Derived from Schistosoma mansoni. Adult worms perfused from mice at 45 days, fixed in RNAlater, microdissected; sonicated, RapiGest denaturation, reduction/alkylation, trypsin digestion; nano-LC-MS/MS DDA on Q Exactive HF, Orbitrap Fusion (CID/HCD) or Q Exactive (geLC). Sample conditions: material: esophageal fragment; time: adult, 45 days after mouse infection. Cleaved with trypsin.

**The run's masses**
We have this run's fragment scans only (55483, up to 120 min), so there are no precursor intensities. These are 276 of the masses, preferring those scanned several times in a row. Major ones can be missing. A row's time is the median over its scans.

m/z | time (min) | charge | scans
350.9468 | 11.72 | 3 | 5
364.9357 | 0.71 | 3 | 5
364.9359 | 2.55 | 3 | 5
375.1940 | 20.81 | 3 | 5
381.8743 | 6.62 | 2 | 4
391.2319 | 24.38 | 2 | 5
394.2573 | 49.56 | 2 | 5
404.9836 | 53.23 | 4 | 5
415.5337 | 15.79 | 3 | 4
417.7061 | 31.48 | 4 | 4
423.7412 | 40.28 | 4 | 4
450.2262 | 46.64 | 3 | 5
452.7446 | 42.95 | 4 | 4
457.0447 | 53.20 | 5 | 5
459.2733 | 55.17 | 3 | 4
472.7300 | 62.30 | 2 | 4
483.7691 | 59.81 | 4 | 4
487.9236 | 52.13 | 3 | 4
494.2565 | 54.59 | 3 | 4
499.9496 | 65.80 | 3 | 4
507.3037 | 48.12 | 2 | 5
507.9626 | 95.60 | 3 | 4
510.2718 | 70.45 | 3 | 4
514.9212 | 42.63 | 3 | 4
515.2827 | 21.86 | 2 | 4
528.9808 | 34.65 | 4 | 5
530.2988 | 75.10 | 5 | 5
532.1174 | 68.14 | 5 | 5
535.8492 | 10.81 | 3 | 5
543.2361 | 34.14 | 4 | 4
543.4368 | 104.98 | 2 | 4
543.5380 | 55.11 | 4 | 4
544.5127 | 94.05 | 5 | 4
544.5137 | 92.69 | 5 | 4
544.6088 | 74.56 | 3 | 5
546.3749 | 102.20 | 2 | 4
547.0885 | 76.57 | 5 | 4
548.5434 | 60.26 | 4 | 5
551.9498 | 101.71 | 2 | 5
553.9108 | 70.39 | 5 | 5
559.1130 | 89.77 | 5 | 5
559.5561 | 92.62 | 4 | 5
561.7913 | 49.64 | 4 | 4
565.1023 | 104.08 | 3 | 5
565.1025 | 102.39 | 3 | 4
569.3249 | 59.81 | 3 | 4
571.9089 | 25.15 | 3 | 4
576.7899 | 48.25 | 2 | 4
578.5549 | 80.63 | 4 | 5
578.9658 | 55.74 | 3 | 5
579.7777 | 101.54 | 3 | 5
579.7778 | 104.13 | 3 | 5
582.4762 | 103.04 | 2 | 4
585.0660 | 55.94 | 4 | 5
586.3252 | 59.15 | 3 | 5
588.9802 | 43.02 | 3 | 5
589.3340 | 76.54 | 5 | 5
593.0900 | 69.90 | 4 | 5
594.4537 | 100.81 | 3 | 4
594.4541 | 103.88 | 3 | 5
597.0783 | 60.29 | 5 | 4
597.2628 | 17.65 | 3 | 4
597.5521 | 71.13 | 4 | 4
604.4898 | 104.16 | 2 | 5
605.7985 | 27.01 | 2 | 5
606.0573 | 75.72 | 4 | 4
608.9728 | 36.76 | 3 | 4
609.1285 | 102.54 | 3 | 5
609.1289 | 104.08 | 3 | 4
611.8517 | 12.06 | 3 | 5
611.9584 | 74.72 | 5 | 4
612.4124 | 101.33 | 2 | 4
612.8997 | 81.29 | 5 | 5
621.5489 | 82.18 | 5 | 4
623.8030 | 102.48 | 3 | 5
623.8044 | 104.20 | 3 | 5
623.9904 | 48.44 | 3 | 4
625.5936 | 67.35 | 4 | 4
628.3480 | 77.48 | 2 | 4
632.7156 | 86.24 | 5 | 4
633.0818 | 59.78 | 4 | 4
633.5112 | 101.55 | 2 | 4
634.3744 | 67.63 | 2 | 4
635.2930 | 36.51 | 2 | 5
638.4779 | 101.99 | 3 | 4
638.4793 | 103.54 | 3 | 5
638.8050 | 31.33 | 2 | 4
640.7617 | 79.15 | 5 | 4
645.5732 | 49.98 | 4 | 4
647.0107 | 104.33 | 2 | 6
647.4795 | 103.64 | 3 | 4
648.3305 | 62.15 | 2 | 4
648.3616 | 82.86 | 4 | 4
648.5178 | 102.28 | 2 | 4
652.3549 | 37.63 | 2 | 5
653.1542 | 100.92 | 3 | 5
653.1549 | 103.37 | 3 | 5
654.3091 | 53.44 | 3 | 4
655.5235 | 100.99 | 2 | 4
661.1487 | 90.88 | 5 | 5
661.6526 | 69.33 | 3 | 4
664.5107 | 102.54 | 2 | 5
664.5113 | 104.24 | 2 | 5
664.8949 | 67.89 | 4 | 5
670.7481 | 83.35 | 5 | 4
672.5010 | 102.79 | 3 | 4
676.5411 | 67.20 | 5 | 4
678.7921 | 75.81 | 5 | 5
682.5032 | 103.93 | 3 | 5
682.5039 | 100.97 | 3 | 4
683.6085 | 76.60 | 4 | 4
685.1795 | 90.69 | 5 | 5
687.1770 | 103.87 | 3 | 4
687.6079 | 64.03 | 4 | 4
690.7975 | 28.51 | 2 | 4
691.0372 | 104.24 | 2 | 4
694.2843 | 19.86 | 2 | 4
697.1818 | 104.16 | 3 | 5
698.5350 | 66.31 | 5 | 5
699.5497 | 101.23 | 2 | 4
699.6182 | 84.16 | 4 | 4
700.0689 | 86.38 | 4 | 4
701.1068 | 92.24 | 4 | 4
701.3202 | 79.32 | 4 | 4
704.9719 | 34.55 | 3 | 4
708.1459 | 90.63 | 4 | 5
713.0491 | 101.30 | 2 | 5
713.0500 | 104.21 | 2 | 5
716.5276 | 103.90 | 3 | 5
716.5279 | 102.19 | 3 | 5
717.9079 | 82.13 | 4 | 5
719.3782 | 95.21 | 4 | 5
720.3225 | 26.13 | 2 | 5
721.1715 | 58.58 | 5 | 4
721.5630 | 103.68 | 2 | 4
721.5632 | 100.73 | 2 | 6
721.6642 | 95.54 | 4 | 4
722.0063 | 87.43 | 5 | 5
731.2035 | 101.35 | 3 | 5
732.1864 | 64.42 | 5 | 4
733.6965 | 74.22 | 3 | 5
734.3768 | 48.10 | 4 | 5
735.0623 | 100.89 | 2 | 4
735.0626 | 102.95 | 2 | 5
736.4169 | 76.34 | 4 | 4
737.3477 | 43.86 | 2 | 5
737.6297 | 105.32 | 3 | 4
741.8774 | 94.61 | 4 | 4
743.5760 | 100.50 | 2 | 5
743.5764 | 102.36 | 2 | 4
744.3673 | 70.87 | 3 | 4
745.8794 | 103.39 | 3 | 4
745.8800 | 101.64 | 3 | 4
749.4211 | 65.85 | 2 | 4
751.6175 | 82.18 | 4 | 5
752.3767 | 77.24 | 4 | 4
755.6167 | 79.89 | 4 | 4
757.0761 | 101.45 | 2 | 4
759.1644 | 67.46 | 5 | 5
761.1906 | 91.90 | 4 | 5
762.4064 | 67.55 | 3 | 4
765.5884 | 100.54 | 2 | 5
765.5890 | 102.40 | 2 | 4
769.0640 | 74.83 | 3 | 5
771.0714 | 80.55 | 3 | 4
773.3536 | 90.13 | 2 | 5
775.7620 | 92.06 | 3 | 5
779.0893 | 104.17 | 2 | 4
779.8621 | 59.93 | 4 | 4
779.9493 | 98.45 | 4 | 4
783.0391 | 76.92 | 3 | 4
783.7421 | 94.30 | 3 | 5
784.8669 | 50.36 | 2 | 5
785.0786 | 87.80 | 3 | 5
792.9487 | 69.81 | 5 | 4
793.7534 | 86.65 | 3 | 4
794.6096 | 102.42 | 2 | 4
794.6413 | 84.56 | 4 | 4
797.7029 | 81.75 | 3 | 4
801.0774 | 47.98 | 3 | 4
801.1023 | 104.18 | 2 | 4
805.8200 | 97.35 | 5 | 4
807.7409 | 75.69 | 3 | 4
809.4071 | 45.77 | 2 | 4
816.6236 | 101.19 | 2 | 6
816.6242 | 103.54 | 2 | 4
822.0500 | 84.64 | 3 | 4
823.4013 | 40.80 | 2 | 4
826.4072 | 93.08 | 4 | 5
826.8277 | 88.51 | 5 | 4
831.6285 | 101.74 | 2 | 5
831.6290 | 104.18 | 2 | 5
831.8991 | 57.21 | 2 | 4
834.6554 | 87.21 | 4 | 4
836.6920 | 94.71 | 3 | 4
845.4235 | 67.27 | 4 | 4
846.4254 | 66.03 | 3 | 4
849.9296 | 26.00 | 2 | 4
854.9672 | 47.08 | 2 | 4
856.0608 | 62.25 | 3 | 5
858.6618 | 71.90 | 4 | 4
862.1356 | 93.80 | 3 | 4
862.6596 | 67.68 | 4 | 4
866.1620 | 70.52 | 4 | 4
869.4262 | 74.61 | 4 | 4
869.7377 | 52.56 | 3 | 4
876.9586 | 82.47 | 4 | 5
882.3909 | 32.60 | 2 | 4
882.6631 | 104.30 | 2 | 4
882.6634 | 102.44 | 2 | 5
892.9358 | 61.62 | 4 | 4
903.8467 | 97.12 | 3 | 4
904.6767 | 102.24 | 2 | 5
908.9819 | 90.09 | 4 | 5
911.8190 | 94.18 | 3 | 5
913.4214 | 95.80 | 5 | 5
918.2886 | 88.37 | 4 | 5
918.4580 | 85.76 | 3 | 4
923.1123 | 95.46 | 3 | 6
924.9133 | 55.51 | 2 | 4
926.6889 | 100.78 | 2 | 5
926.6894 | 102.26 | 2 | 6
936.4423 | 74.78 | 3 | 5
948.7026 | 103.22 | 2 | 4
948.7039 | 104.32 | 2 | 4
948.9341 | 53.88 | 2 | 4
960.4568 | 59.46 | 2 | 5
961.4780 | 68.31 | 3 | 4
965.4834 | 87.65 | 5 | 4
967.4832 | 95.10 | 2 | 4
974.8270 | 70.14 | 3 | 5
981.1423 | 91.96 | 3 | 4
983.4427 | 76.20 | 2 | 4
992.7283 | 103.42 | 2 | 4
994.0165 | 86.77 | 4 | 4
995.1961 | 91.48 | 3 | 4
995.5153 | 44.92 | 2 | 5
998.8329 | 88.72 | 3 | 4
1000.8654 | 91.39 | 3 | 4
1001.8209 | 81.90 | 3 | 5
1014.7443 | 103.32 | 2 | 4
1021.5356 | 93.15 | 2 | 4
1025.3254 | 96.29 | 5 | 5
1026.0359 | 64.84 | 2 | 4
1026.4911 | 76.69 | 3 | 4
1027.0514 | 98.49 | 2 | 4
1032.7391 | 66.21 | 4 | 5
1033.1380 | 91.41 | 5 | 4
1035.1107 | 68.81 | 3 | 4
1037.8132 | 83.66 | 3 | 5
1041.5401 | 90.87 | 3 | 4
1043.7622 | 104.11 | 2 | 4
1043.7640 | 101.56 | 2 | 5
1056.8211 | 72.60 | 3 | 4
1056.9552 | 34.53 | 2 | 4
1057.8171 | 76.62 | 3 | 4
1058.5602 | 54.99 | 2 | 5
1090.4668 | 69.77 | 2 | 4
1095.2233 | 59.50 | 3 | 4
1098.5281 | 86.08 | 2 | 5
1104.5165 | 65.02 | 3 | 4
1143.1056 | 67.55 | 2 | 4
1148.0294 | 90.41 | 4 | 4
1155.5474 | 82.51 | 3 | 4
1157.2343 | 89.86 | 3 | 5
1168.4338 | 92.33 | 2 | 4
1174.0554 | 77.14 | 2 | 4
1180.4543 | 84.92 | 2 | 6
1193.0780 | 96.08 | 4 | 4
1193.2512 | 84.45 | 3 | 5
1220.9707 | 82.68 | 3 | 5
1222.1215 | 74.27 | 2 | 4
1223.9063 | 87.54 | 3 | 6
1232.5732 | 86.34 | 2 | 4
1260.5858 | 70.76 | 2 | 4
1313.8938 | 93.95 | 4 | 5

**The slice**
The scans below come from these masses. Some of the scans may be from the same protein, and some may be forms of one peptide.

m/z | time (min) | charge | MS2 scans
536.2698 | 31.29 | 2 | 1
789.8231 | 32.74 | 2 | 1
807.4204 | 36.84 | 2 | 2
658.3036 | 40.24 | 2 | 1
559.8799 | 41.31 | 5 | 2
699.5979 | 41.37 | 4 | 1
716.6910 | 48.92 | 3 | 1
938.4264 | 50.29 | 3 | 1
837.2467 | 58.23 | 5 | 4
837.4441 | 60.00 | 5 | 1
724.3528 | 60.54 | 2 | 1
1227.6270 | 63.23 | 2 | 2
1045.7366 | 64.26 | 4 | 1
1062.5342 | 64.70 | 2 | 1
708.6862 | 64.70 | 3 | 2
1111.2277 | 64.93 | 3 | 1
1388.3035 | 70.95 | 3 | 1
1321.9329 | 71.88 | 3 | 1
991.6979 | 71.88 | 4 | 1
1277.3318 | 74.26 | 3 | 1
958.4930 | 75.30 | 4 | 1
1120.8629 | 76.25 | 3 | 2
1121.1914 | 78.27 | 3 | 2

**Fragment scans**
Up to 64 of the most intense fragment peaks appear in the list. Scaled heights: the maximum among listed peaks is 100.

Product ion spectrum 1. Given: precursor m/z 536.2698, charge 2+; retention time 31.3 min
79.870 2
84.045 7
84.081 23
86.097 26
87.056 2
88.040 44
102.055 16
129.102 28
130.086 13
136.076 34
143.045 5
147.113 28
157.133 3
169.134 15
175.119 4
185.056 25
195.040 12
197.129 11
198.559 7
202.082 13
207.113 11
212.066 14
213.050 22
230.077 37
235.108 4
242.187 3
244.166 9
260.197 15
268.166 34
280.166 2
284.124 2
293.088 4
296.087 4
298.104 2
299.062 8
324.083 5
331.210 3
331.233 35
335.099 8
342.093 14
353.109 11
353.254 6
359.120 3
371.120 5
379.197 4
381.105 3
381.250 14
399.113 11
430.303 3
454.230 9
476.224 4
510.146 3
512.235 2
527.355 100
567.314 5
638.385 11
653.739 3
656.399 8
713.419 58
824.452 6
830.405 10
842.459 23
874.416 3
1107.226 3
Proposed sequence: DNEGEPVALK
Reliability: very high
Ions assigned: 147.113 [y1]; 260.197 [y2]; 331.233 [y3]; 430.303 [y4]; 527.355 [y5]; 656.399 [y6]; 713.419 [y7]; 842.459 [y8]; 230.077 [b2]; 359.120 [b3]; 129.102 [y1-H2O]; 130.086 [y1-NH3]; 242.187 [y2-H2O]; 638.385 [y6-H2O]; 824.452 [y8-H2O]; 212.066 [b2-H2O]; 213.050 [b2-NH3]; 342.093 [b3-NH3]; 399.113 [b4-NH3]; 88.040 [a1]; 202.082 [a2]; 169.134 [PV-CO internal]; 197.129 [PV internal]; 268.166 [PVA internal]; 284.124 [GEP internal]; 381.250 [PVAL internal]; 84.045 [E-H2O immonium]; 84.081 [K-NH3 immonium]; 86.097 [L/I immonium]; 87.056 [N immonium]; 102.055 [E immonium]

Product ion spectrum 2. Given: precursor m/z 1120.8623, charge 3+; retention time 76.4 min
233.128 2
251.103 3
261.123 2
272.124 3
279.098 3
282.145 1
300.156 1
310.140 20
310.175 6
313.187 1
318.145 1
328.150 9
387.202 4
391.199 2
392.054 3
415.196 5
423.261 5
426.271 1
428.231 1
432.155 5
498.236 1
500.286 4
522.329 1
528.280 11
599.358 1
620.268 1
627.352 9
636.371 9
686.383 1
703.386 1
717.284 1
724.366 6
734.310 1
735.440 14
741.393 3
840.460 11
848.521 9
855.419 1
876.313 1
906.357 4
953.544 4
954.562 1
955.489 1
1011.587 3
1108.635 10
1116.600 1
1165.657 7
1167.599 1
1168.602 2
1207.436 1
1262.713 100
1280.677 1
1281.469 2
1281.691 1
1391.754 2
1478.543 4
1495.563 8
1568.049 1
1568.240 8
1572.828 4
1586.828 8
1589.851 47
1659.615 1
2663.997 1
Proposed sequence: INYNDNGDGTC(cam)GVDYLPTEPGPYIVNVLYK
Reliability: very high
Ions assigned: 310.175 [y2]; 423.261 [y3]; 522.329 [y4]; 636.371 [y5]; 735.440 [y6]; 848.521 [y7]; 1011.587 [y8]; 1108.635 [y9]; 1165.657 [y10]; 1262.713 [y11]; 1391.754 [y12]; 1589.851 [y14]; 391.199 [b3]; 620.268 [b5]; 734.310 [b6]; 906.357 [b8]; 1281.469 [b12]; 1495.563 [b14]; 1572.828 [y14-NH3]; 717.284 [b6-NH3]; 1207.436 [b11-NH3]; 1478.543 [b14-NH3]; 233.128 [PY-CO internal]; 251.103 [DY-CO internal]; 261.123 [PY internal]; 272.124 [GVD internal]; 279.098 [DY internal]; 310.140 [PTE-H2O internal]; 313.187 [VNV internal]; 318.145 [GPY internal]; 328.150 [PTE internal]; 415.196 [PGPY internal]; 426.271 [IVNV internal]; 432.155 [C(cam)GVD internal]; 528.280 [PGPYI internal]; 627.352 [PGPYIV internal]; 686.383 [PYIVNV internal]

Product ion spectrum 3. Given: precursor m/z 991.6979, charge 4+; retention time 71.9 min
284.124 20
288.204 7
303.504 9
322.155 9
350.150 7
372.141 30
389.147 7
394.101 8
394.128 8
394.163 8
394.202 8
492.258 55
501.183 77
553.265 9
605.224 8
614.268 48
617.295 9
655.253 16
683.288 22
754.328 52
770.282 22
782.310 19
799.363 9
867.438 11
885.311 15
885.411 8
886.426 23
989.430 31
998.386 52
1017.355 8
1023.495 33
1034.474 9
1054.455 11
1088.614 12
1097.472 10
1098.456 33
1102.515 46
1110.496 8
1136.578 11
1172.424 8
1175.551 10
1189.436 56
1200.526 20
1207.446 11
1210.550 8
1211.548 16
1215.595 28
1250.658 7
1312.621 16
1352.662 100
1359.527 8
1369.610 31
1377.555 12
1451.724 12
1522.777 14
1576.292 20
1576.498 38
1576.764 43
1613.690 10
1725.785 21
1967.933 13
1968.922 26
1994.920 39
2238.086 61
Proposed sequence: IDC(cam)TDNGDGSATVAYWPTAPGEYAVHILC(cam)NDENIPK
Reliability: high
Ions assigned: 989.430 [y8]; 1102.515 [y9]; 1215.595 [y10]; 1352.662 [y11]; 1451.724 [y12]; 1522.777 [y13]; 1968.922 [y17]; 2238.086 [y20]; 389.147 [b3]; 605.224 [b5]; 1207.446 [b12]; 1377.555 [b14]; 1017.355 [b10-H2O]; 1189.436 [b12-H2O]; 1359.527 [b14-H2O]; 284.124 [PGE internal]; 617.295 [PGEYAV internal]

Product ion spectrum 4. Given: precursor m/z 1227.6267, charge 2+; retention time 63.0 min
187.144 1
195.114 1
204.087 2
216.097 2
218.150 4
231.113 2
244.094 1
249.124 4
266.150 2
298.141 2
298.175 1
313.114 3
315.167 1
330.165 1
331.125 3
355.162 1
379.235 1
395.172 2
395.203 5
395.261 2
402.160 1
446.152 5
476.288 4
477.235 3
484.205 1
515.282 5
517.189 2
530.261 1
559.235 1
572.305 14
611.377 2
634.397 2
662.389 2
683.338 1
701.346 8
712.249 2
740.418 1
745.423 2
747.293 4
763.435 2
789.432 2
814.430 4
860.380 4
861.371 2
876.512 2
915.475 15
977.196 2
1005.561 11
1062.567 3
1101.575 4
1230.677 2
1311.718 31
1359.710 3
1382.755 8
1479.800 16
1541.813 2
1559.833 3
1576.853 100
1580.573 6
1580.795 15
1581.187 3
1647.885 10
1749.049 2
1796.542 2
Proposed sequence: FTIDSQDAPPAPLSVTIEGPAEAK
Reliability: very high
Ions assigned: 218.150 [y2]; 515.282 [y5]; 572.305 [y6]; 701.346 [y7]; 814.430 [y8]; 915.475 [y9]; 1101.575 [y11]; 1311.718 [y13]; 1382.755 [y14]; 1479.800 [y15]; 1576.853 [y16]; 1647.885 [y17]; 249.124 [b2]; 477.235 [b4]; 330.165 [y3-NH3]; 683.338 [y7-H2O]; 1559.833 [y16-NH3]; 231.113 [b2-H2O]; 860.380 [b8-H2O]; 861.371 [b8-NH3]; 195.114 [PP internal]; 216.097 [SQ internal]; 244.094 [QD internal]; 266.150 [APP internal]; 298.141 [PAE internal]; 298.175 [PLS internal]; 313.114 [DSQ-H2O internal]; 331.125 [DSQ internal]; 355.162 [EGPA internal]; 379.235 [PAPL internal]; 402.160 [SQDA internal]; 446.152 [DSQD internal]; 476.288 [PPAPL internal]; 611.377 [PLSVTI internal]

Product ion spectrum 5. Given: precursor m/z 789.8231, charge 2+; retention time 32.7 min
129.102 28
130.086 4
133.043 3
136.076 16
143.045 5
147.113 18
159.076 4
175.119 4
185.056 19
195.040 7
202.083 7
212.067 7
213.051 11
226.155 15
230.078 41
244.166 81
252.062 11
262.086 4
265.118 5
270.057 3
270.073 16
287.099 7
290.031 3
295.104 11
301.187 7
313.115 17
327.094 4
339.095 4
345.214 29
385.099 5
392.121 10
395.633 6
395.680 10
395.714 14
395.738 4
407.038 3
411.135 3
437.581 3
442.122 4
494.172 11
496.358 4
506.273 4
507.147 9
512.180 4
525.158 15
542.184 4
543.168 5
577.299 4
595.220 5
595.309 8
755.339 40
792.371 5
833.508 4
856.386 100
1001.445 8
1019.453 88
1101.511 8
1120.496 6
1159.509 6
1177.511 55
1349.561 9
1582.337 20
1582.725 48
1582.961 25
Proposed sequence: DNGDGTYTC(cam)SYTPK
Reliability: very high
Ions assigned: 147.113 [y1]; 244.166 [y2]; 345.214 [y3]; 595.309 [y5]; 755.339 [y6]; 856.386 [y7]; 1019.453 [y8]; 1120.496 [y9]; 1177.511 [y10]; 1349.561 [y12]; 230.078 [b2]; 287.099 [b3]; 129.102 [y1-H2O]; 130.086 [y1-NH3]; 226.155 [y2-H2O]; 577.299 [y5-H2O]; 1001.445 [y8-H2O]; 1159.509 [y10-H2O]; 212.067 [b2-H2O]; 213.051 [b2-NH3]; 270.073 [b3-NH3]; 385.099 [b4-NH3]; 442.122 [b5-NH3]; 542.184 [b6-H2O]; 543.168 [b6-NH3]; 202.083 [a2]; 159.076 [GT internal]; 262.086 [TC(cam) internal]; 265.118 [TY internal]; 411.135 [C(cam)SY internal]; 512.180 [YTC(cam)S internal]; 133.043 [C(cam) immonium]; 136.076 [Y immonium]

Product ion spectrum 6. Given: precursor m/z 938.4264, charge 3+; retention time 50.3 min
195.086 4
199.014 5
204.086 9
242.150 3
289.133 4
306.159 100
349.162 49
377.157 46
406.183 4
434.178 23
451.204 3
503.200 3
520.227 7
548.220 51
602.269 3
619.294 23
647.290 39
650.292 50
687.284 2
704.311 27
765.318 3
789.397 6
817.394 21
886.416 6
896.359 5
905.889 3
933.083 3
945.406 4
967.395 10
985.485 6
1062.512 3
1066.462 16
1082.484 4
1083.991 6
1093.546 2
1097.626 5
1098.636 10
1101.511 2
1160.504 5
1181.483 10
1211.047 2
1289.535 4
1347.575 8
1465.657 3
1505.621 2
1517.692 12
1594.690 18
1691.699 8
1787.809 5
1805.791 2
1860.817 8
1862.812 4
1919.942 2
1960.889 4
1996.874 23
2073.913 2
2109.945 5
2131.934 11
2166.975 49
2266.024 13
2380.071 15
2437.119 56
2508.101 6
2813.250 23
Proposed sequence: (pyro)-QAGHGNVGISVTDEAGRDVAMDTQDMR
Reliability: very high
Ions assigned: 306.159 [y2]; 650.292 [y5]; 765.318 [y6]; 896.359 [y7]; 967.395 [y8]; 1066.462 [y9]; 1181.483 [y10]; 1465.657 [y13]; 1594.690 [y14]; 905.889 [y16++]; 1996.874 [y18]; 2109.945 [y19]; 2166.975 [y20]; 1083.991 [y20++]; 2266.024 [y21]; 2380.071 [y22]; 2437.119 [y23]; 377.157 [b4]; 434.178 [b5]; 548.220 [b6]; 647.290 [b7]; 704.311 [b8]; 817.394 [b9]; 1082.484 [b22++]; 2508.101 [b25]; 289.133 [y2-NH3]; 1691.699 [y15-H2O]; 687.284 [b8-NH3]; 886.416 [b10-H2O]; 985.485 [b11-H2O]; 349.162 [a4]; 406.183 [a5]; 520.227 [a6]; 619.294 [a7]; 789.397 [a9]; 2813.250 [parent]; 195.086 [GH internal]

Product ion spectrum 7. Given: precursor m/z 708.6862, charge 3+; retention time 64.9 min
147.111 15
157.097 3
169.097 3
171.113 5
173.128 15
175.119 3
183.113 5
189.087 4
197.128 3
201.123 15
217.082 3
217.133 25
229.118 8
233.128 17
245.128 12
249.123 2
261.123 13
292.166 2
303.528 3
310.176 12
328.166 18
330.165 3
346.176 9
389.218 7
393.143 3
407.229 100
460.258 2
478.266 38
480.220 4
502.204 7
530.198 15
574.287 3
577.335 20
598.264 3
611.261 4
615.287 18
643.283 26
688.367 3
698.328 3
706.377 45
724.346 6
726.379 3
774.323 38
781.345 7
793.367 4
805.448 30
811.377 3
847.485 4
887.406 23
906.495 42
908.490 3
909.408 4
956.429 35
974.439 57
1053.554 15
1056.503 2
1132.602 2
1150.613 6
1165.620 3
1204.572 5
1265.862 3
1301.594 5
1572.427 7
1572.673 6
Proposed sequence: YGGDHIMLSPFTVEVAPYK
Reliability: very high
Ions assigned: 147.111 [y1]; 310.176 [y2]; 407.229 [y3]; 478.266 [y4]; 577.335 [y5]; 706.377 [y6]; 805.448 [y7]; 906.495 [y8]; 1053.554 [y9]; 1150.613 [y10]; 393.143 [b4]; 530.198 [b5]; 643.283 [b6]; 774.323 [b7]; 887.406 [b8]; 974.439 [b9]; 292.166 [y2-H2O]; 389.218 [y3-H2O]; 460.258 [y4-H2O]; 688.367 [y6-H2O]; 1132.602 [y10-H2O]; 956.429 [b9-H2O]; 1301.594 [b12-H2O]; 502.204 [a5]; 615.287 [a6]; 169.097 [AP internal]; 171.113 [VA internal]; 173.128 [LS-CO internal]; 183.113 [LS-H2O internal]; 201.123 [LS internal]; 217.133 [PF-CO internal]; 229.118 [VE internal]; 233.128 [PY-CO internal]; 245.128 [PF internal]; 249.123 [FT internal]; 261.123 [PY internal]; 328.166 [PFT-H2O internal]; 330.165 [TVE internal]; 346.176 [PFT internal]; 574.287 [PFTVE internal]

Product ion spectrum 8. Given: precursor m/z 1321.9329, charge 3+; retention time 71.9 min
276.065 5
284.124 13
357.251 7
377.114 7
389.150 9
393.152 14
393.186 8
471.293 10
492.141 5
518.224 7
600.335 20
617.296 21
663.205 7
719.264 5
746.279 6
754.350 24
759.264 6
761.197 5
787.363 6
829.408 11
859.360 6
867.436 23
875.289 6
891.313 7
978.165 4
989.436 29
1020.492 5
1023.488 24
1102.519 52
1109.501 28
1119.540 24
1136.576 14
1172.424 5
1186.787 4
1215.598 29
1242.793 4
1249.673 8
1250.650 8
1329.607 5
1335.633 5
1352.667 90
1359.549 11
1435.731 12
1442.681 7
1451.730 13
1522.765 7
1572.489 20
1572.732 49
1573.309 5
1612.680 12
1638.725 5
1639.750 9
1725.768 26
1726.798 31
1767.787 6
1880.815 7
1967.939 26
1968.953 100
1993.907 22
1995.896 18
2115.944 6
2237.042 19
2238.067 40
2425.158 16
The same neutral mass as scan 3, at another charge and at about the same time. The peaks in common include that scan's y8, y9, y10, y11, y12, y13, y17 and y20.
Proposed sequence: IDC(cam)TDNGDGSATVAYWPTAPGEYAVHILC(cam)NDENIPK
Reliability: high
Ions assigned: 357.251 [y3]; 471.293 [y4]; 600.335 [y5]; 829.408 [y7]; 989.436 [y8]; 1102.519 [y9]; 1215.598 [y10]; 1352.667 [y11]; 1451.730 [y12]; 1522.765 [y13]; 1968.953 [y17]; 1020.492 [y18++]; 2238.067 [y20]; 1119.540 [y20++]; 389.150 [b3]; 719.264 [b6]; 891.313 [b8]; 1335.633 [y11-NH3]; 759.264 [b7-NH3]; 1359.549 [b14-H2O]; 276.065 [DC(cam) internal]; 284.124 [PGE internal]; 377.114 [DC(cam)T internal]; 492.141 [DC(cam)TD internal]; 518.224 [PGEYA internal]; 617.296 [PGEYAV internal]

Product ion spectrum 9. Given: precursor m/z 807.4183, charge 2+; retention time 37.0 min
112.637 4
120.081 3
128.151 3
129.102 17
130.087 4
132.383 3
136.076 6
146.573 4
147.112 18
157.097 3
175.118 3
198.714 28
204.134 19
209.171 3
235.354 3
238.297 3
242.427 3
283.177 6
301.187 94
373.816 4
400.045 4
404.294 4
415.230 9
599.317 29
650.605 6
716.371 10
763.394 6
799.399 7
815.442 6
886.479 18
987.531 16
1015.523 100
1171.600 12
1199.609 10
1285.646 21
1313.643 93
Proposed sequence: SPFRVEVAEPSNPGK
Reliability: very high
Ions assigned: 147.112 [y1]; 204.134 [y2]; 301.187 [y3]; 415.230 [y4]; 599.317 [y6]; 799.399 [y8]; 716.371 [b6]; 815.442 [b7]; 886.479 [b8]; 1015.523 [b9]; 1199.609 [b11]; 1313.643 [b12]; 129.102 [y1-H2O]; 130.087 [y1-NH3]; 283.177 [y3-H2O]; 157.097 [a2]; 987.531 [a9]; 120.081 [F immonium]

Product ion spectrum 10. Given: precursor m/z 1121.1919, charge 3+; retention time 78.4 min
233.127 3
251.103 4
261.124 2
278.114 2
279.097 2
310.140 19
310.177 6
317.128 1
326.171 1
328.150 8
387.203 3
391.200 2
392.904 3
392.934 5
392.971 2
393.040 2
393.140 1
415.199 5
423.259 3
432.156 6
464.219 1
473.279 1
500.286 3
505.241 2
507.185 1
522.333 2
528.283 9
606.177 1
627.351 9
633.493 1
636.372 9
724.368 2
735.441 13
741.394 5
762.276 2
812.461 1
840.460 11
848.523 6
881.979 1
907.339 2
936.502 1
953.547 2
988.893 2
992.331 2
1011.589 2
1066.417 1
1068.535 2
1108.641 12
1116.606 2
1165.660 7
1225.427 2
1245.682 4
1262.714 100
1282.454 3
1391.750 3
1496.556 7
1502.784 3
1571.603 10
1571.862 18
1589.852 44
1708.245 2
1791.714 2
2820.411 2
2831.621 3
Relative to scan 2, the neutral mass is about 0.99 Da heavier. Recurring here: scan 2's y6, y7, y8, y9, y10, y11, y12 and y14. Moved by the same mass: that scan's b8 to 907.339, b12 to 1282.454, b14 to 1496.556.
Proposed sequence: INYNDN(deam)GDGTC(cam)GVDYLPTEPGPYIVNVLYK
Reliability: high
Ions assigned: 310.177 [y2]; 423.259 [y3]; 522.333 [y4]; 636.372 [y5]; 735.441 [y6]; 848.523 [y7]; 1011.589 [y8]; 1108.641 [y9]; 1165.660 [y10]; 1262.714 [y11]; 1391.750 [y12]; 1589.852 [y14]; 391.200 [b3]; 505.241 [b4]; 907.339 [b8]; 1225.427 [b11]; 1282.454 [b12]; 1496.556 [b14]; 1245.682 [y11-NH3]; 1571.862 [y14-H2O]; 233.127 [PY-CO internal]; 251.103 [DY-CO internal]; 261.124 [PY internal]; 278.114 [NY internal]; 279.097 [DY internal]; 310.140 [PTE-H2O internal]; 317.128 [C(cam)GV internal]; 328.150 [PTE internal]; 393.140 [YND internal]; 415.199 [PGPY internal]; 432.156 [C(cam)GVD internal]; 507.185 [NYND internal]; 528.283 [PGPYI internal]; 627.351 [PGPYIV internal]

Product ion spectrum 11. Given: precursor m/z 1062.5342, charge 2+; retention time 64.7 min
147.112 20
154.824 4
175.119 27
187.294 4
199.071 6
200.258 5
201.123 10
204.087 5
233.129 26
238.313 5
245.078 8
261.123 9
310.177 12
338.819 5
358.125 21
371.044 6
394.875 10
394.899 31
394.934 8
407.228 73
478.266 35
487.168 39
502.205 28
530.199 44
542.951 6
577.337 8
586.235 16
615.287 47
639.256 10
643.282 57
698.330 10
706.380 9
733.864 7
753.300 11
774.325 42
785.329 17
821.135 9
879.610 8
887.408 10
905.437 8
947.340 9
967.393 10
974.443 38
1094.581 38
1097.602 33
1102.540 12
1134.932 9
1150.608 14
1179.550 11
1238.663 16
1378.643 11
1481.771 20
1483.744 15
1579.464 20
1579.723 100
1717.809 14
The same neutral mass as scan 7, in a different charge state and at about the same time. The peaks in common include scan 7's b9, y1, y2, y3, y4, y5, y6 and y10.
Proposed sequence: YGGDHIMLSPFTVEVAPYK
Reliability: high
Ions assigned: 147.112 [y1]; 310.177 [y2]; 407.228 [y3]; 478.266 [y4]; 577.337 [y5]; 706.380 [y6]; 1150.608 [y10]; 1481.771 [y13]; 530.199 [b5]; 643.282 [b6]; 774.325 [b7]; 887.408 [b8]; 974.443 [b9]; 1717.809 [b16]; 502.205 [a5]; 615.287 [a6]

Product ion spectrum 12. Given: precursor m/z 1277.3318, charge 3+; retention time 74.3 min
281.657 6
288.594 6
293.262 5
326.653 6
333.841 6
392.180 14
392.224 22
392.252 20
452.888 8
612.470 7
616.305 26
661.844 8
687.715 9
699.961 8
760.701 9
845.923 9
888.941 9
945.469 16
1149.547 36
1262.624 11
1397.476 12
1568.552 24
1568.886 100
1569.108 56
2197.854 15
Proposed sequence: AFGPGLVGGVVNKPAVFVVETNGETGALGFSIEGPSEAR
Reliability: low
Ions assigned: 616.305 [y6]; 945.469 [y9]; 1149.547 [y11]; 1262.624 [y12]

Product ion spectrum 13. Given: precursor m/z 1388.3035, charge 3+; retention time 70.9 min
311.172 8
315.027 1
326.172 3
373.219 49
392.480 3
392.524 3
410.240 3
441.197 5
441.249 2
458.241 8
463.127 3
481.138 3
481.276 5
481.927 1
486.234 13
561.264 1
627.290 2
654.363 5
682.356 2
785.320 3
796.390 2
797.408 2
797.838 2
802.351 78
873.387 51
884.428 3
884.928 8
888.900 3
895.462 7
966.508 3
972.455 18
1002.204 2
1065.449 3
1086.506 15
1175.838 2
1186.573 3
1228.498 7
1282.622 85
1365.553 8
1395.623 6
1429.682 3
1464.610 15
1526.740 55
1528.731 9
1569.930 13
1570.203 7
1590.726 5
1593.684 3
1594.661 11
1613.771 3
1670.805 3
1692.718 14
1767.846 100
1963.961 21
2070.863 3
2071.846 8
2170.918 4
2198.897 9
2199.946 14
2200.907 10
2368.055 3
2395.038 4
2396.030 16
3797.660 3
Proposed sequence: C(pyrocam)SYSPIDDGLHHVEVTYDGAPVPGSPFPVNVAPGC(cam)DPTR
Reliability: moderate
Ions assigned: 373.219 [y3]; 802.351 [y7]; 873.387 [y8]; 972.455 [y9]; 1086.506 [y10]; 1282.622 [y12]; 1429.682 [y13]; 1526.740 [y14]; 1613.771 [y15]; 1670.805 [y16]; 1767.846 [y17]; 884.428 [y17++]; 1963.961 [y19]; 481.138 [b4]; 1228.498 [b11]; 1365.553 [b12]; 1464.610 [b13]; 1593.684 [b14]; 1692.718 [b15]; 2071.846 [b18]; 2199.946 [b20]; 2396.030 [b22]; 785.320 [y7-NH3]; 463.127 [b4-H2O]; 2368.055 [a22]; 311.172 [PVN internal]; 326.172 [PID internal]; 410.240 [PVNV internal]; 441.197 [PIDD internal]; 441.249 [PFPV internal]; 458.241 [FPVN internal]; 481.276 [PVNVA internal]; 486.234 [PGSPF internal]; 654.363 [PFPVNV internal]

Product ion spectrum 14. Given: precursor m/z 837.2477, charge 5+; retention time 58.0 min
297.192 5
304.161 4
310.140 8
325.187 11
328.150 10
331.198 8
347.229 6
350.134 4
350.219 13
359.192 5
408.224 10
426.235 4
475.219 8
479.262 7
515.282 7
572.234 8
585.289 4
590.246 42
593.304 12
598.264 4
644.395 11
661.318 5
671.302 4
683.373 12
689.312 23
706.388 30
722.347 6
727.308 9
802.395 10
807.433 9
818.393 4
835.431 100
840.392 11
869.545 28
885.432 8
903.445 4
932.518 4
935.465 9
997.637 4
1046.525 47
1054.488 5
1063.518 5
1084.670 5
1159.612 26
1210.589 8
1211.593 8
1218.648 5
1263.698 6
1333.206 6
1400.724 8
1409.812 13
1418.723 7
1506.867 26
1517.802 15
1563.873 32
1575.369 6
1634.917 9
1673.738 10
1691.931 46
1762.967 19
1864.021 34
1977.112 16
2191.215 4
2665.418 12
Proposed sequence: IHVENLEPNITTGVPTEFDVITAGAGPPNNSKPKPTVTVK
Reliability: very high
Ions assigned: 347.229 [y3]; 644.395 [y6]; 869.545 [y8]; 997.637 [y9]; 1084.670 [y10]; 1409.812 [y13]; 1506.867 [y14]; 1563.873 [y15]; 1634.917 [y16]; 1691.931 [y17]; 1762.967 [y18]; 1864.021 [y19]; 932.518 [y19++]; 1977.112 [y20]; 2191.215 [y22]; 2665.418 [y26]; 1333.206 [y26++]; 350.219 [b3]; 479.262 [b4]; 593.304 [b5]; 706.388 [b6]; 835.431 [b7]; 1046.525 [b9]; 1159.612 [b10]; 1418.723 [b13]; 1517.802 [b14]; 1400.724 [b13-H2O]; 807.433 [a7]; 310.140 [PTE-H2O internal]; 325.187 [PNI internal]; 328.150 [PTE internal]; 359.192 [TTGV internal]; 426.235 [PNIT internal]; 475.219 [PTEF internal]; 590.246 [PTEFD internal]; 689.312 [PTEFDV internal]

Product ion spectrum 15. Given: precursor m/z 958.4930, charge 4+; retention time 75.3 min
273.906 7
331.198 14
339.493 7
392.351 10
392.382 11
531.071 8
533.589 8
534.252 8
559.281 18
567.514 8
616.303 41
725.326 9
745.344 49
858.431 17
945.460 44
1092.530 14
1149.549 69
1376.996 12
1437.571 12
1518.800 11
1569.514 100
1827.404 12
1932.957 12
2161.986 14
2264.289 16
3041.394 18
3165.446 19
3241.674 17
Proposed sequence: AFGPGLVGGVVNKPAVFVVETN(deam)GETGALGFSIEGPSEAR
Reliability: low
Close rivals: AFGPGLVGGVVN(deam)KPAVFVVETNGETGALGFSIEGPSEAR (very low)
Ions assigned for the leading candidate: 559.281 [y5]; 616.303 [y6]; 745.344 [y7]; 858.431 [y8]; 945.460 [y9]; 1092.530 [y10]; 1149.549 [y11]

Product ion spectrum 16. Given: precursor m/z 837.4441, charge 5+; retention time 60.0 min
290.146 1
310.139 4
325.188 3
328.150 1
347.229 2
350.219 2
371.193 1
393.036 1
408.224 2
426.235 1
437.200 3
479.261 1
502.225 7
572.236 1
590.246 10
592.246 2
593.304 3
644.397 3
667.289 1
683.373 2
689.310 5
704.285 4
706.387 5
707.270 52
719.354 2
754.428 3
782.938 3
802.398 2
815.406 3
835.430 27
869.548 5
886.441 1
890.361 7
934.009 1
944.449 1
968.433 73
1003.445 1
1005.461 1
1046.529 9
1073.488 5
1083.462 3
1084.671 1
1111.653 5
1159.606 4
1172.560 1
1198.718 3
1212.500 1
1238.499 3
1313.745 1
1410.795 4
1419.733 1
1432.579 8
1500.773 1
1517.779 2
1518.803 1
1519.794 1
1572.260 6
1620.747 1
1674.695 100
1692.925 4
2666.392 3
Relative to scan 14, the neutral mass is about 0.98 Da heavier. Shared peaks include that scan's b6, b7, b9, b10, y3, y6, y8 and y10. Shifted by that mass: scan 14's y13 to 1410.795, y17 to 1692.925, y26 to 2666.392.
Proposed sequence: IHVENLEPNITTGVPTEFDVITAGAGPPN(deam)NSKPKPTVTVK
Reliability: moderate
Close rivals: IHVENLEPNITTGVPTEFDVITAGAGPPNN(deam)SKPKPTVTVK (very low)
The site of the modification is ambiguous.
Ions assigned for the leading candidate: 347.229 [y3]; 644.397 [y6]; 869.548 [y8]; 1084.671 [y10]; 1198.718 [y11]; 1313.745 [y12]; 1410.795 [y13]; 754.428 [y14++]; 782.938 [y15++]; 1692.925 [y17]; 2666.392 [y26]; 350.219 [b3]; 479.261 [b4]; 593.304 [b5]; 706.387 [b6]; 835.430 [b7]; 1046.529 [b9]; 1159.606 [b10]; 1500.773 [b14-NH3]; 310.139 [PPN(deam) internal]; 325.188 [PNI internal]; 328.150 [PTE internal]; 426.235 [PNIT internal]; 590.246 [PTEFD internal]; 689.310 [PTEFDV internal]

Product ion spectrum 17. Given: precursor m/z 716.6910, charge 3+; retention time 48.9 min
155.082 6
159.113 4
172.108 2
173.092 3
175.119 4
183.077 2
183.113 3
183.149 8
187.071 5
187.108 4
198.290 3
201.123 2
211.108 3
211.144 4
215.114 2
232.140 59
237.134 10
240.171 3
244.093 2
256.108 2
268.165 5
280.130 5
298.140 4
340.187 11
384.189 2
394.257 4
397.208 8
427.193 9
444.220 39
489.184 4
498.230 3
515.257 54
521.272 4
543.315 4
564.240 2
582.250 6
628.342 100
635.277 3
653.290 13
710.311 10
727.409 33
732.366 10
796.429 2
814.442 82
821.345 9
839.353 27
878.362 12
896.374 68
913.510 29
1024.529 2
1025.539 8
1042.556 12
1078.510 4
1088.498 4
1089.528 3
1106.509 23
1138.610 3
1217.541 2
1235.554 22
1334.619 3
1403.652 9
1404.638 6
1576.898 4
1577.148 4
Proposed sequence: VHTEDAGEGPLEVSVIAPDGR
Reliability: very high
Ions assigned: 175.119 [y1]; 232.140 [y2]; 444.220 [y4]; 515.257 [y5]; 628.342 [y6]; 727.409 [y7]; 814.442 [y8]; 913.510 [y9]; 1042.556 [y10]; 237.134 [b2]; 582.250 [b5]; 653.290 [b6]; 710.311 [b7]; 839.353 [b8]; 896.374 [b9]; 1106.509 [b11]; 1235.554 [b12]; 1334.619 [b13]; 215.114 [y2-NH3]; 427.193 [y4-NH3]; 498.230 [y5-NH3]; 796.429 [y8-H2O]; 1138.610 [y11-NH3]; 564.240 [b5-H2O]; 635.277 [b6-H2O]; 821.345 [b8-H2O]; 878.362 [b9-H2O]; 1088.498 [b11-H2O]; 1217.541 [b12-H2O]; 1403.652 [b14-H2O]; 1078.510 [a11]; 155.082 [GP internal]; 159.113 [VS-CO internal]; 183.149 [PL-CO internal]; 187.071 [DA internal]; 187.108 [VS internal]; 211.144 [PL internal]; 244.093 [DAG internal]; 268.165 [GPL internal]; 340.187 [PLE internal]; 397.208 [EGPL internal]

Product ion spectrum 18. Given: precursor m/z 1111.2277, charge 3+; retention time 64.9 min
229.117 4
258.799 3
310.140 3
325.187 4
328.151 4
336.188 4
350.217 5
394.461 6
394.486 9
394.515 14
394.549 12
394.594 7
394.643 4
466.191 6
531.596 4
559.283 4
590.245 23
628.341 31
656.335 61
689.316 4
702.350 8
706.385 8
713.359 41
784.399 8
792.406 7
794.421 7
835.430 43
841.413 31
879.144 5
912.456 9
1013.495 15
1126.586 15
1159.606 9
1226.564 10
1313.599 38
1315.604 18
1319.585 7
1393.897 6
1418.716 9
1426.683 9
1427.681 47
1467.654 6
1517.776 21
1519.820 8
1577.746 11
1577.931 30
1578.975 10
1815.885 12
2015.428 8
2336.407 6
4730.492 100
Against scan 14, the neutral mass is about 850.54 Da lighter. Recurring here: that scan's b3, b6, b7, b10, b13 and b14. Moved by the same mass: scan 14's y13 to 559.283 (y5 here), y14 to 656.335 (y6 here), y19 to 1013.495 (y11 here), y20 to 1126.586 (y12 here).
Proposed sequence: IHVENLEPNITTGVPTEFDVITAGAGPPNNSK
Reliability: high
Ions assigned: 559.283 [y5]; 656.335 [y6]; 713.359 [y7]; 784.399 [y8]; 841.413 [y9]; 912.456 [y10]; 1013.495 [y11]; 1126.586 [y12]; 350.217 [b3]; 706.385 [b6]; 835.430 [b7]; 1159.606 [b10]; 1418.716 [b13]; 1517.776 [b14]; 310.140 [PTE-H2O internal]; 325.187 [PNI internal]; 328.151 [PTE internal]; 590.245 [PTEFD internal]; 689.316 [PTEFDV internal]

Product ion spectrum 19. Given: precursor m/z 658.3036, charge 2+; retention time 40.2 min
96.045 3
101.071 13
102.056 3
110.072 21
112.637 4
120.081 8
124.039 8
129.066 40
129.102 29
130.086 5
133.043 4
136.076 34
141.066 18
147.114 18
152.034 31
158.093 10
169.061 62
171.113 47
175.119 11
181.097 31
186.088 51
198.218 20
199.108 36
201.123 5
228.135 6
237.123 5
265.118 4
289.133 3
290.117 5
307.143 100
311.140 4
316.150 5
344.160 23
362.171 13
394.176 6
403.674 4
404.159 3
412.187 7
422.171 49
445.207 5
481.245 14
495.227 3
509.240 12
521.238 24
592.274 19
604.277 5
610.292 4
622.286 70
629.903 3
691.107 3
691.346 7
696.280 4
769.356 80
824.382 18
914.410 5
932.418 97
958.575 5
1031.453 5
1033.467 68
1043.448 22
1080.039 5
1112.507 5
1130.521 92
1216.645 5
Proposed sequence: GQPTYFTVDC(cam)K
Reliability: very high
Ions assigned: 147.114 [y1]; 307.143 [y2]; 422.171 [y3]; 521.238 [y4]; 622.286 [y5]; 769.356 [y6]; 932.418 [y7]; 1033.467 [y8]; 1130.521 [y9]; 186.088 [b2]; 129.102 [y1-H2O]; 130.086 [y1-NH3]; 289.133 [y2-H2O]; 290.117 [y2-NH3]; 404.159 [y3-H2O]; 604.277 [y5-H2O]; 914.410 [y7-H2O]; 1112.507 [y9-H2O]; 169.061 [b2-NH3]; 158.093 [a2]; 171.113 [PT-CO internal]; 181.097 [PT-H2O internal]; 199.108 [PT internal]; 201.123 [TV internal]; 237.123 [TY-CO internal]; 265.118 [TY internal]; 311.140 [YF internal]; 316.150 [TVD internal]; 344.160 [PTY-H2O internal]; 362.171 [PTY internal]; 394.176 [TYF-H2O internal]; 412.187 [TYF internal]; 509.240 [PTYF internal]; 610.292 [PTYFT internal]; 101.071 [Q immonium]; 120.081 [F immonium]; 133.043 [C(cam) immonium]; 136.076 [Y immonium]

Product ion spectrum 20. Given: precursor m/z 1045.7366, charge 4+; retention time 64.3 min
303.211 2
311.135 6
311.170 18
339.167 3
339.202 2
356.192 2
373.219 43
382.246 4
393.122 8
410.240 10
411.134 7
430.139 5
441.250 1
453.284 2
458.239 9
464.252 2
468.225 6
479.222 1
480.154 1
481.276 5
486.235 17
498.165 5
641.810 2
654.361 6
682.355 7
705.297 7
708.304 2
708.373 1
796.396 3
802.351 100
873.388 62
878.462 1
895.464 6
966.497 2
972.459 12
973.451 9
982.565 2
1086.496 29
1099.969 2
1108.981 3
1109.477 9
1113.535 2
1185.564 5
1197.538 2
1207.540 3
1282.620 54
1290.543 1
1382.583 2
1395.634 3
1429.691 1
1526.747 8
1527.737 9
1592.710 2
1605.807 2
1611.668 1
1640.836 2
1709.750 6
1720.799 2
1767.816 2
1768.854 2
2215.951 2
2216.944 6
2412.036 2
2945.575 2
Proposed sequence: C(cam)SYSPIDDGLHHVEVTYDGAPVPGSPFPVNVAPGC(cam)DPTR
Reliability: high
Ions assigned: 373.219 [y3]; 705.297 [y6]; 802.351 [y7]; 873.388 [y8]; 972.459 [y9]; 1086.496 [y10]; 1185.564 [y11]; 1282.620 [y12]; 641.810 [y12++]; 1429.691 [y13]; 1526.747 [y14]; 411.134 [b3]; 498.165 [b4]; 708.304 [b6]; 1382.583 [b12]; 1709.750 [b15]; 2216.944 [b20]; 1108.981 [b20++]; 356.192 [y3-NH3]; 1527.737 [y29-H2O++]; 393.122 [b3-H2O]; 480.154 [b4-H2O]; 1099.969 [b20-H2O++]; 311.170 [PVN internal]; 339.167 [PGSP internal]; 410.240 [PVNV internal]; 430.139 [PGC(cam)D internal]; 441.250 [PFPV internal]; 458.239 [FPVN internal]; 481.276 [PVNVA internal]; 486.235 [PGSPF internal]; 654.361 [PFPVNV internal]

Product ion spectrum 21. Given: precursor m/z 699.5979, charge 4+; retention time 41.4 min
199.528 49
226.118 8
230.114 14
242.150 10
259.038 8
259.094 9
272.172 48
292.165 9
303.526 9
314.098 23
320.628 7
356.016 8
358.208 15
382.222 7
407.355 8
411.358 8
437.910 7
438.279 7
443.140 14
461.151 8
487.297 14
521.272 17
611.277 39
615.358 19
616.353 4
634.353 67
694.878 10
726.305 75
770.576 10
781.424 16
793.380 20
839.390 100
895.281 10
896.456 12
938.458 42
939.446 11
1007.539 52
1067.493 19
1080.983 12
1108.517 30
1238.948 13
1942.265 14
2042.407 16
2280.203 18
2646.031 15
Proposed sequence: KTGAYLFDC(cam)SYTPQRPGTHQVNVR
Reliability: high
Ions assigned: 487.297 [y4]; 615.358 [y5]; 1007.539 [y9]; 694.878 [y12++]; 358.208 [b4]; 521.272 [b5]; 634.353 [b6]; 781.424 [b7]; 896.456 [b8]; 230.114 [TGA internal]; 382.222 [PQR internal]

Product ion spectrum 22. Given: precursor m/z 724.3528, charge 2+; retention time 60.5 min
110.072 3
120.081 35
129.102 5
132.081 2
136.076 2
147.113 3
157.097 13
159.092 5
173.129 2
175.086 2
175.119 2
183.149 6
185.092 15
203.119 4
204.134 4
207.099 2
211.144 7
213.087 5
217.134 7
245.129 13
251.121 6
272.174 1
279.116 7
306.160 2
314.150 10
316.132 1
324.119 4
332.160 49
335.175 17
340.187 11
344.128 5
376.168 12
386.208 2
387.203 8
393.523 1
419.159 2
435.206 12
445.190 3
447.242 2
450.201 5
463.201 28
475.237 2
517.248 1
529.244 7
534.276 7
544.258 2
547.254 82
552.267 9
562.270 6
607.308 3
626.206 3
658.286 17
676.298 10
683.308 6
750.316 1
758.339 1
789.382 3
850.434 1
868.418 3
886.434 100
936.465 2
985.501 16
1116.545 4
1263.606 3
Proposed sequence: SPFMVPIEPDMGK
Reliability: very high
Ions assigned: 147.113 [y1]; 204.134 [y2]; 335.175 [y3]; 450.201 [y4]; 547.254 [y5]; 676.298 [y6]; 789.382 [y7]; 886.434 [y8]; 985.501 [y9]; 1116.545 [y10]; 1263.606 [y11]; 185.092 [b2]; 332.160 [b3]; 463.201 [b4]; 562.270 [b5]; 129.102 [y1-H2O]; 529.244 [y5-H2O]; 658.286 [y6-H2O]; 868.418 [y8-H2O]; 435.206 [y8-NH3++]; 314.150 [b3-H2O]; 445.190 [b4-H2O]; 544.258 [b5-H2O]; 157.097 [a2]; 534.276 [a5]; 183.149 [PI-CO internal]; 211.144 [PI internal]; 213.087 [PD internal]; 217.134 [PF-CO internal]; 245.129 [PF internal]; 251.121 [FM-CO internal]; 279.116 [FM internal]; 340.187 [PIE internal]; 344.128 [PDM internal]; 376.168 [PFM internal]; 475.237 [PFMV internal]; 552.267 [PIEPD internal]; 683.308 [PIEPDM internal]; 120.081 [F immonium]

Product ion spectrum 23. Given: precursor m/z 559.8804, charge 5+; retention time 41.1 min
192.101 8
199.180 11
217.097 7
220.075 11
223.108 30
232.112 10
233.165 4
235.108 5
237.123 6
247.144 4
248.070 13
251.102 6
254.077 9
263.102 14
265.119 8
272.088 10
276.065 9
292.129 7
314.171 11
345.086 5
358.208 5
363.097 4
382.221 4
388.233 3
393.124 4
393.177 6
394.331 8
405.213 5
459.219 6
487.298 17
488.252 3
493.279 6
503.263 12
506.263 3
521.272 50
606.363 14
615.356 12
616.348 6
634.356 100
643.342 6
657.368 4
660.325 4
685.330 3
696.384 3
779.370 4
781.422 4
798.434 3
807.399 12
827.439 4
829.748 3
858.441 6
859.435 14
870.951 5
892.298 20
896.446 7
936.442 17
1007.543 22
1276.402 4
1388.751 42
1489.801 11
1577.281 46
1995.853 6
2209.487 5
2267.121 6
The same neutral mass as scan 21, at another charge and at about the same time. Recurring here: scan 21's b4, b5, b6, b7, b8, y4, y5 and y9.
Proposed sequence: KTGAYLFDC(cam)SYTPQRPGTHQVNVR
Reliability: high
Ions assigned: 388.233 [y3]; 487.298 [y4]; 615.356 [y5]; 1007.543 [y9]; 1388.751 [y12]; 1489.801 [y13]; 358.208 [b4]; 521.272 [b5]; 634.356 [b6]; 781.422 [b7]; 896.446 [b8]; 503.263 [b5-H2O]; 616.348 [b6-H2O]; 493.279 [a5]; 606.363 [a6]; 220.075 [C(cam)S-CO internal]; 223.108 [SY-CO internal]; 235.108 [AY internal]; 237.123 [YT-CO internal]; 248.070 [C(cam)S internal]; 251.102 [SY internal]; 263.102 [FD internal]; 265.119 [YT internal]; 276.065 [DC(cam) internal]; 292.129 [GAY internal]; 345.086 [DC(cam)S-H2O internal]; 363.097 [DC(cam)S internal]; 382.221 [PQR internal]; 393.177 [TGAY internal]; 405.213 [GAYL internal]

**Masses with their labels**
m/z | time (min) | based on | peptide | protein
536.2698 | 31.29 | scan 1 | DNEGEPVALK | Filamin (A0A3Q0KB95)
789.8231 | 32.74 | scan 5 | DNGDGTYTC(cam)SYTPK | Filamin (A0A3Q0KB95)
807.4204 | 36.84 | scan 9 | SPFRVEVAEPSNPGK | Filamin (A0A3Q0KB95)
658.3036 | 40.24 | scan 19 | GQPTYFTVDC(cam)K | Filamin (A0A3Q0KB95)
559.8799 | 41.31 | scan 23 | KTGAYLFDC(cam)SYTPQRPGTHQVNVR | Filamin (A0A3Q0KB95)
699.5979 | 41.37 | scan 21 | KTGAYLFDC(cam)SYTPQRPGTHQVNVR | Filamin (A0A3Q0KB95)
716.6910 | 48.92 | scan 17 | VHTEDAGEGPLEVSVIAPDGR | Filamin (A0A3Q0KB95)
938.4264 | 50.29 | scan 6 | (pyro)-QAGHGNVGISVTDEAGRDVAMDTQDMR | Filamin (A0A3Q0KB95)
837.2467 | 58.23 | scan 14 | IHVENLEPNITTGVPTEFDVITAGAGPPNNSKPKPTVTVK | Filamin (A0A3Q0KB95)
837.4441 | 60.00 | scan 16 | IHVENLEPNITTGVPTEFDVITAGAGPPN(deam)NSKPKPTVTVK (site uncertain) | Filamin (A0A3Q0KB95)
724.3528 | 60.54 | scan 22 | SPFMVPIEPDMGK | Filamin (A0A3Q0KB95)
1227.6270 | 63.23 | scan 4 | FTIDSQDAPPAPLSVTIEGPAEAK | Filamin (A0A3Q0KB95)
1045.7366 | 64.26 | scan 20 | C(cam)SYSPIDDGLHHVEVTYDGAPVPGSPFPVNVAPGC(cam)DPTR | Filamin (A0A3Q0KB95)
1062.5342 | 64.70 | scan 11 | YGGDHIMLSPFTVEVAPYK | Filamin (A0A3Q0KB95)
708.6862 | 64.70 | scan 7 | YGGDHIMLSPFTVEVAPYK | Filamin (A0A3Q0KB95)
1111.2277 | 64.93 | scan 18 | IHVENLEPNITTGVPTEFDVITAGAGPPNNSK | Filamin (A0A3Q0KB95)
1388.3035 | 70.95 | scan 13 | C(pyrocam)SYSPIDDGLHHVEVTYDGAPVPGSPFPVNVAPGC(cam)DPTR (uncertain) | Filamin (A0A3Q0KB95), if the peptide is right
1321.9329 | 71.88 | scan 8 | IDC(cam)TDNGDGSATVAYWPTAPGEYAVHILC(cam)NDENIPK | Filamin (A0A3Q0KB95)
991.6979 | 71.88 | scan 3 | IDC(cam)TDNGDGSATVAYWPTAPGEYAVHILC(cam)NDENIPK | Filamin (A0A3Q0KB95)
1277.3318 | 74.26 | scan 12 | AFGPGLVGGVVNKPAVFVVETNGETGALGFSIEGPSEAR (uncertain) | Filamin (A0A3Q0KB95), if the peptide is right
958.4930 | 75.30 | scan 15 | AFGPGLVGGVVNKPAVFVVETN(deam)GETGALGFSIEGPSEAR (only a guess) | Filamin (A0A3Q0KB95), if the peptide is right
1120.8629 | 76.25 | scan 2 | INYNDNGDGTC(cam)GVDYLPTEPGPYIVNVLYK | Filamin (A0A3Q0KB95)
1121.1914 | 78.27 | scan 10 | INYNDN(deam)GDGTC(cam)GVDYLPTEPGPYIVNVLYK | Filamin (A0A3Q0KB95)

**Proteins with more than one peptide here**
- Scans 1, 2, 3, 4, 5, 6, 7, 8, 9, 10, 11, 14, 16, 17, 18, 19, 20, 21, 22 and 23: 15 peptides of Filamin (A0A3Q0KB95). These scans cover residues 529-549, 557-599, 644-692, 737-746, 749-762, 781-795, 809-846, 892-931, 1033-1086 and 1173-1211 of its 2483 residues. Scans 12, 13 and 15 may belong here too.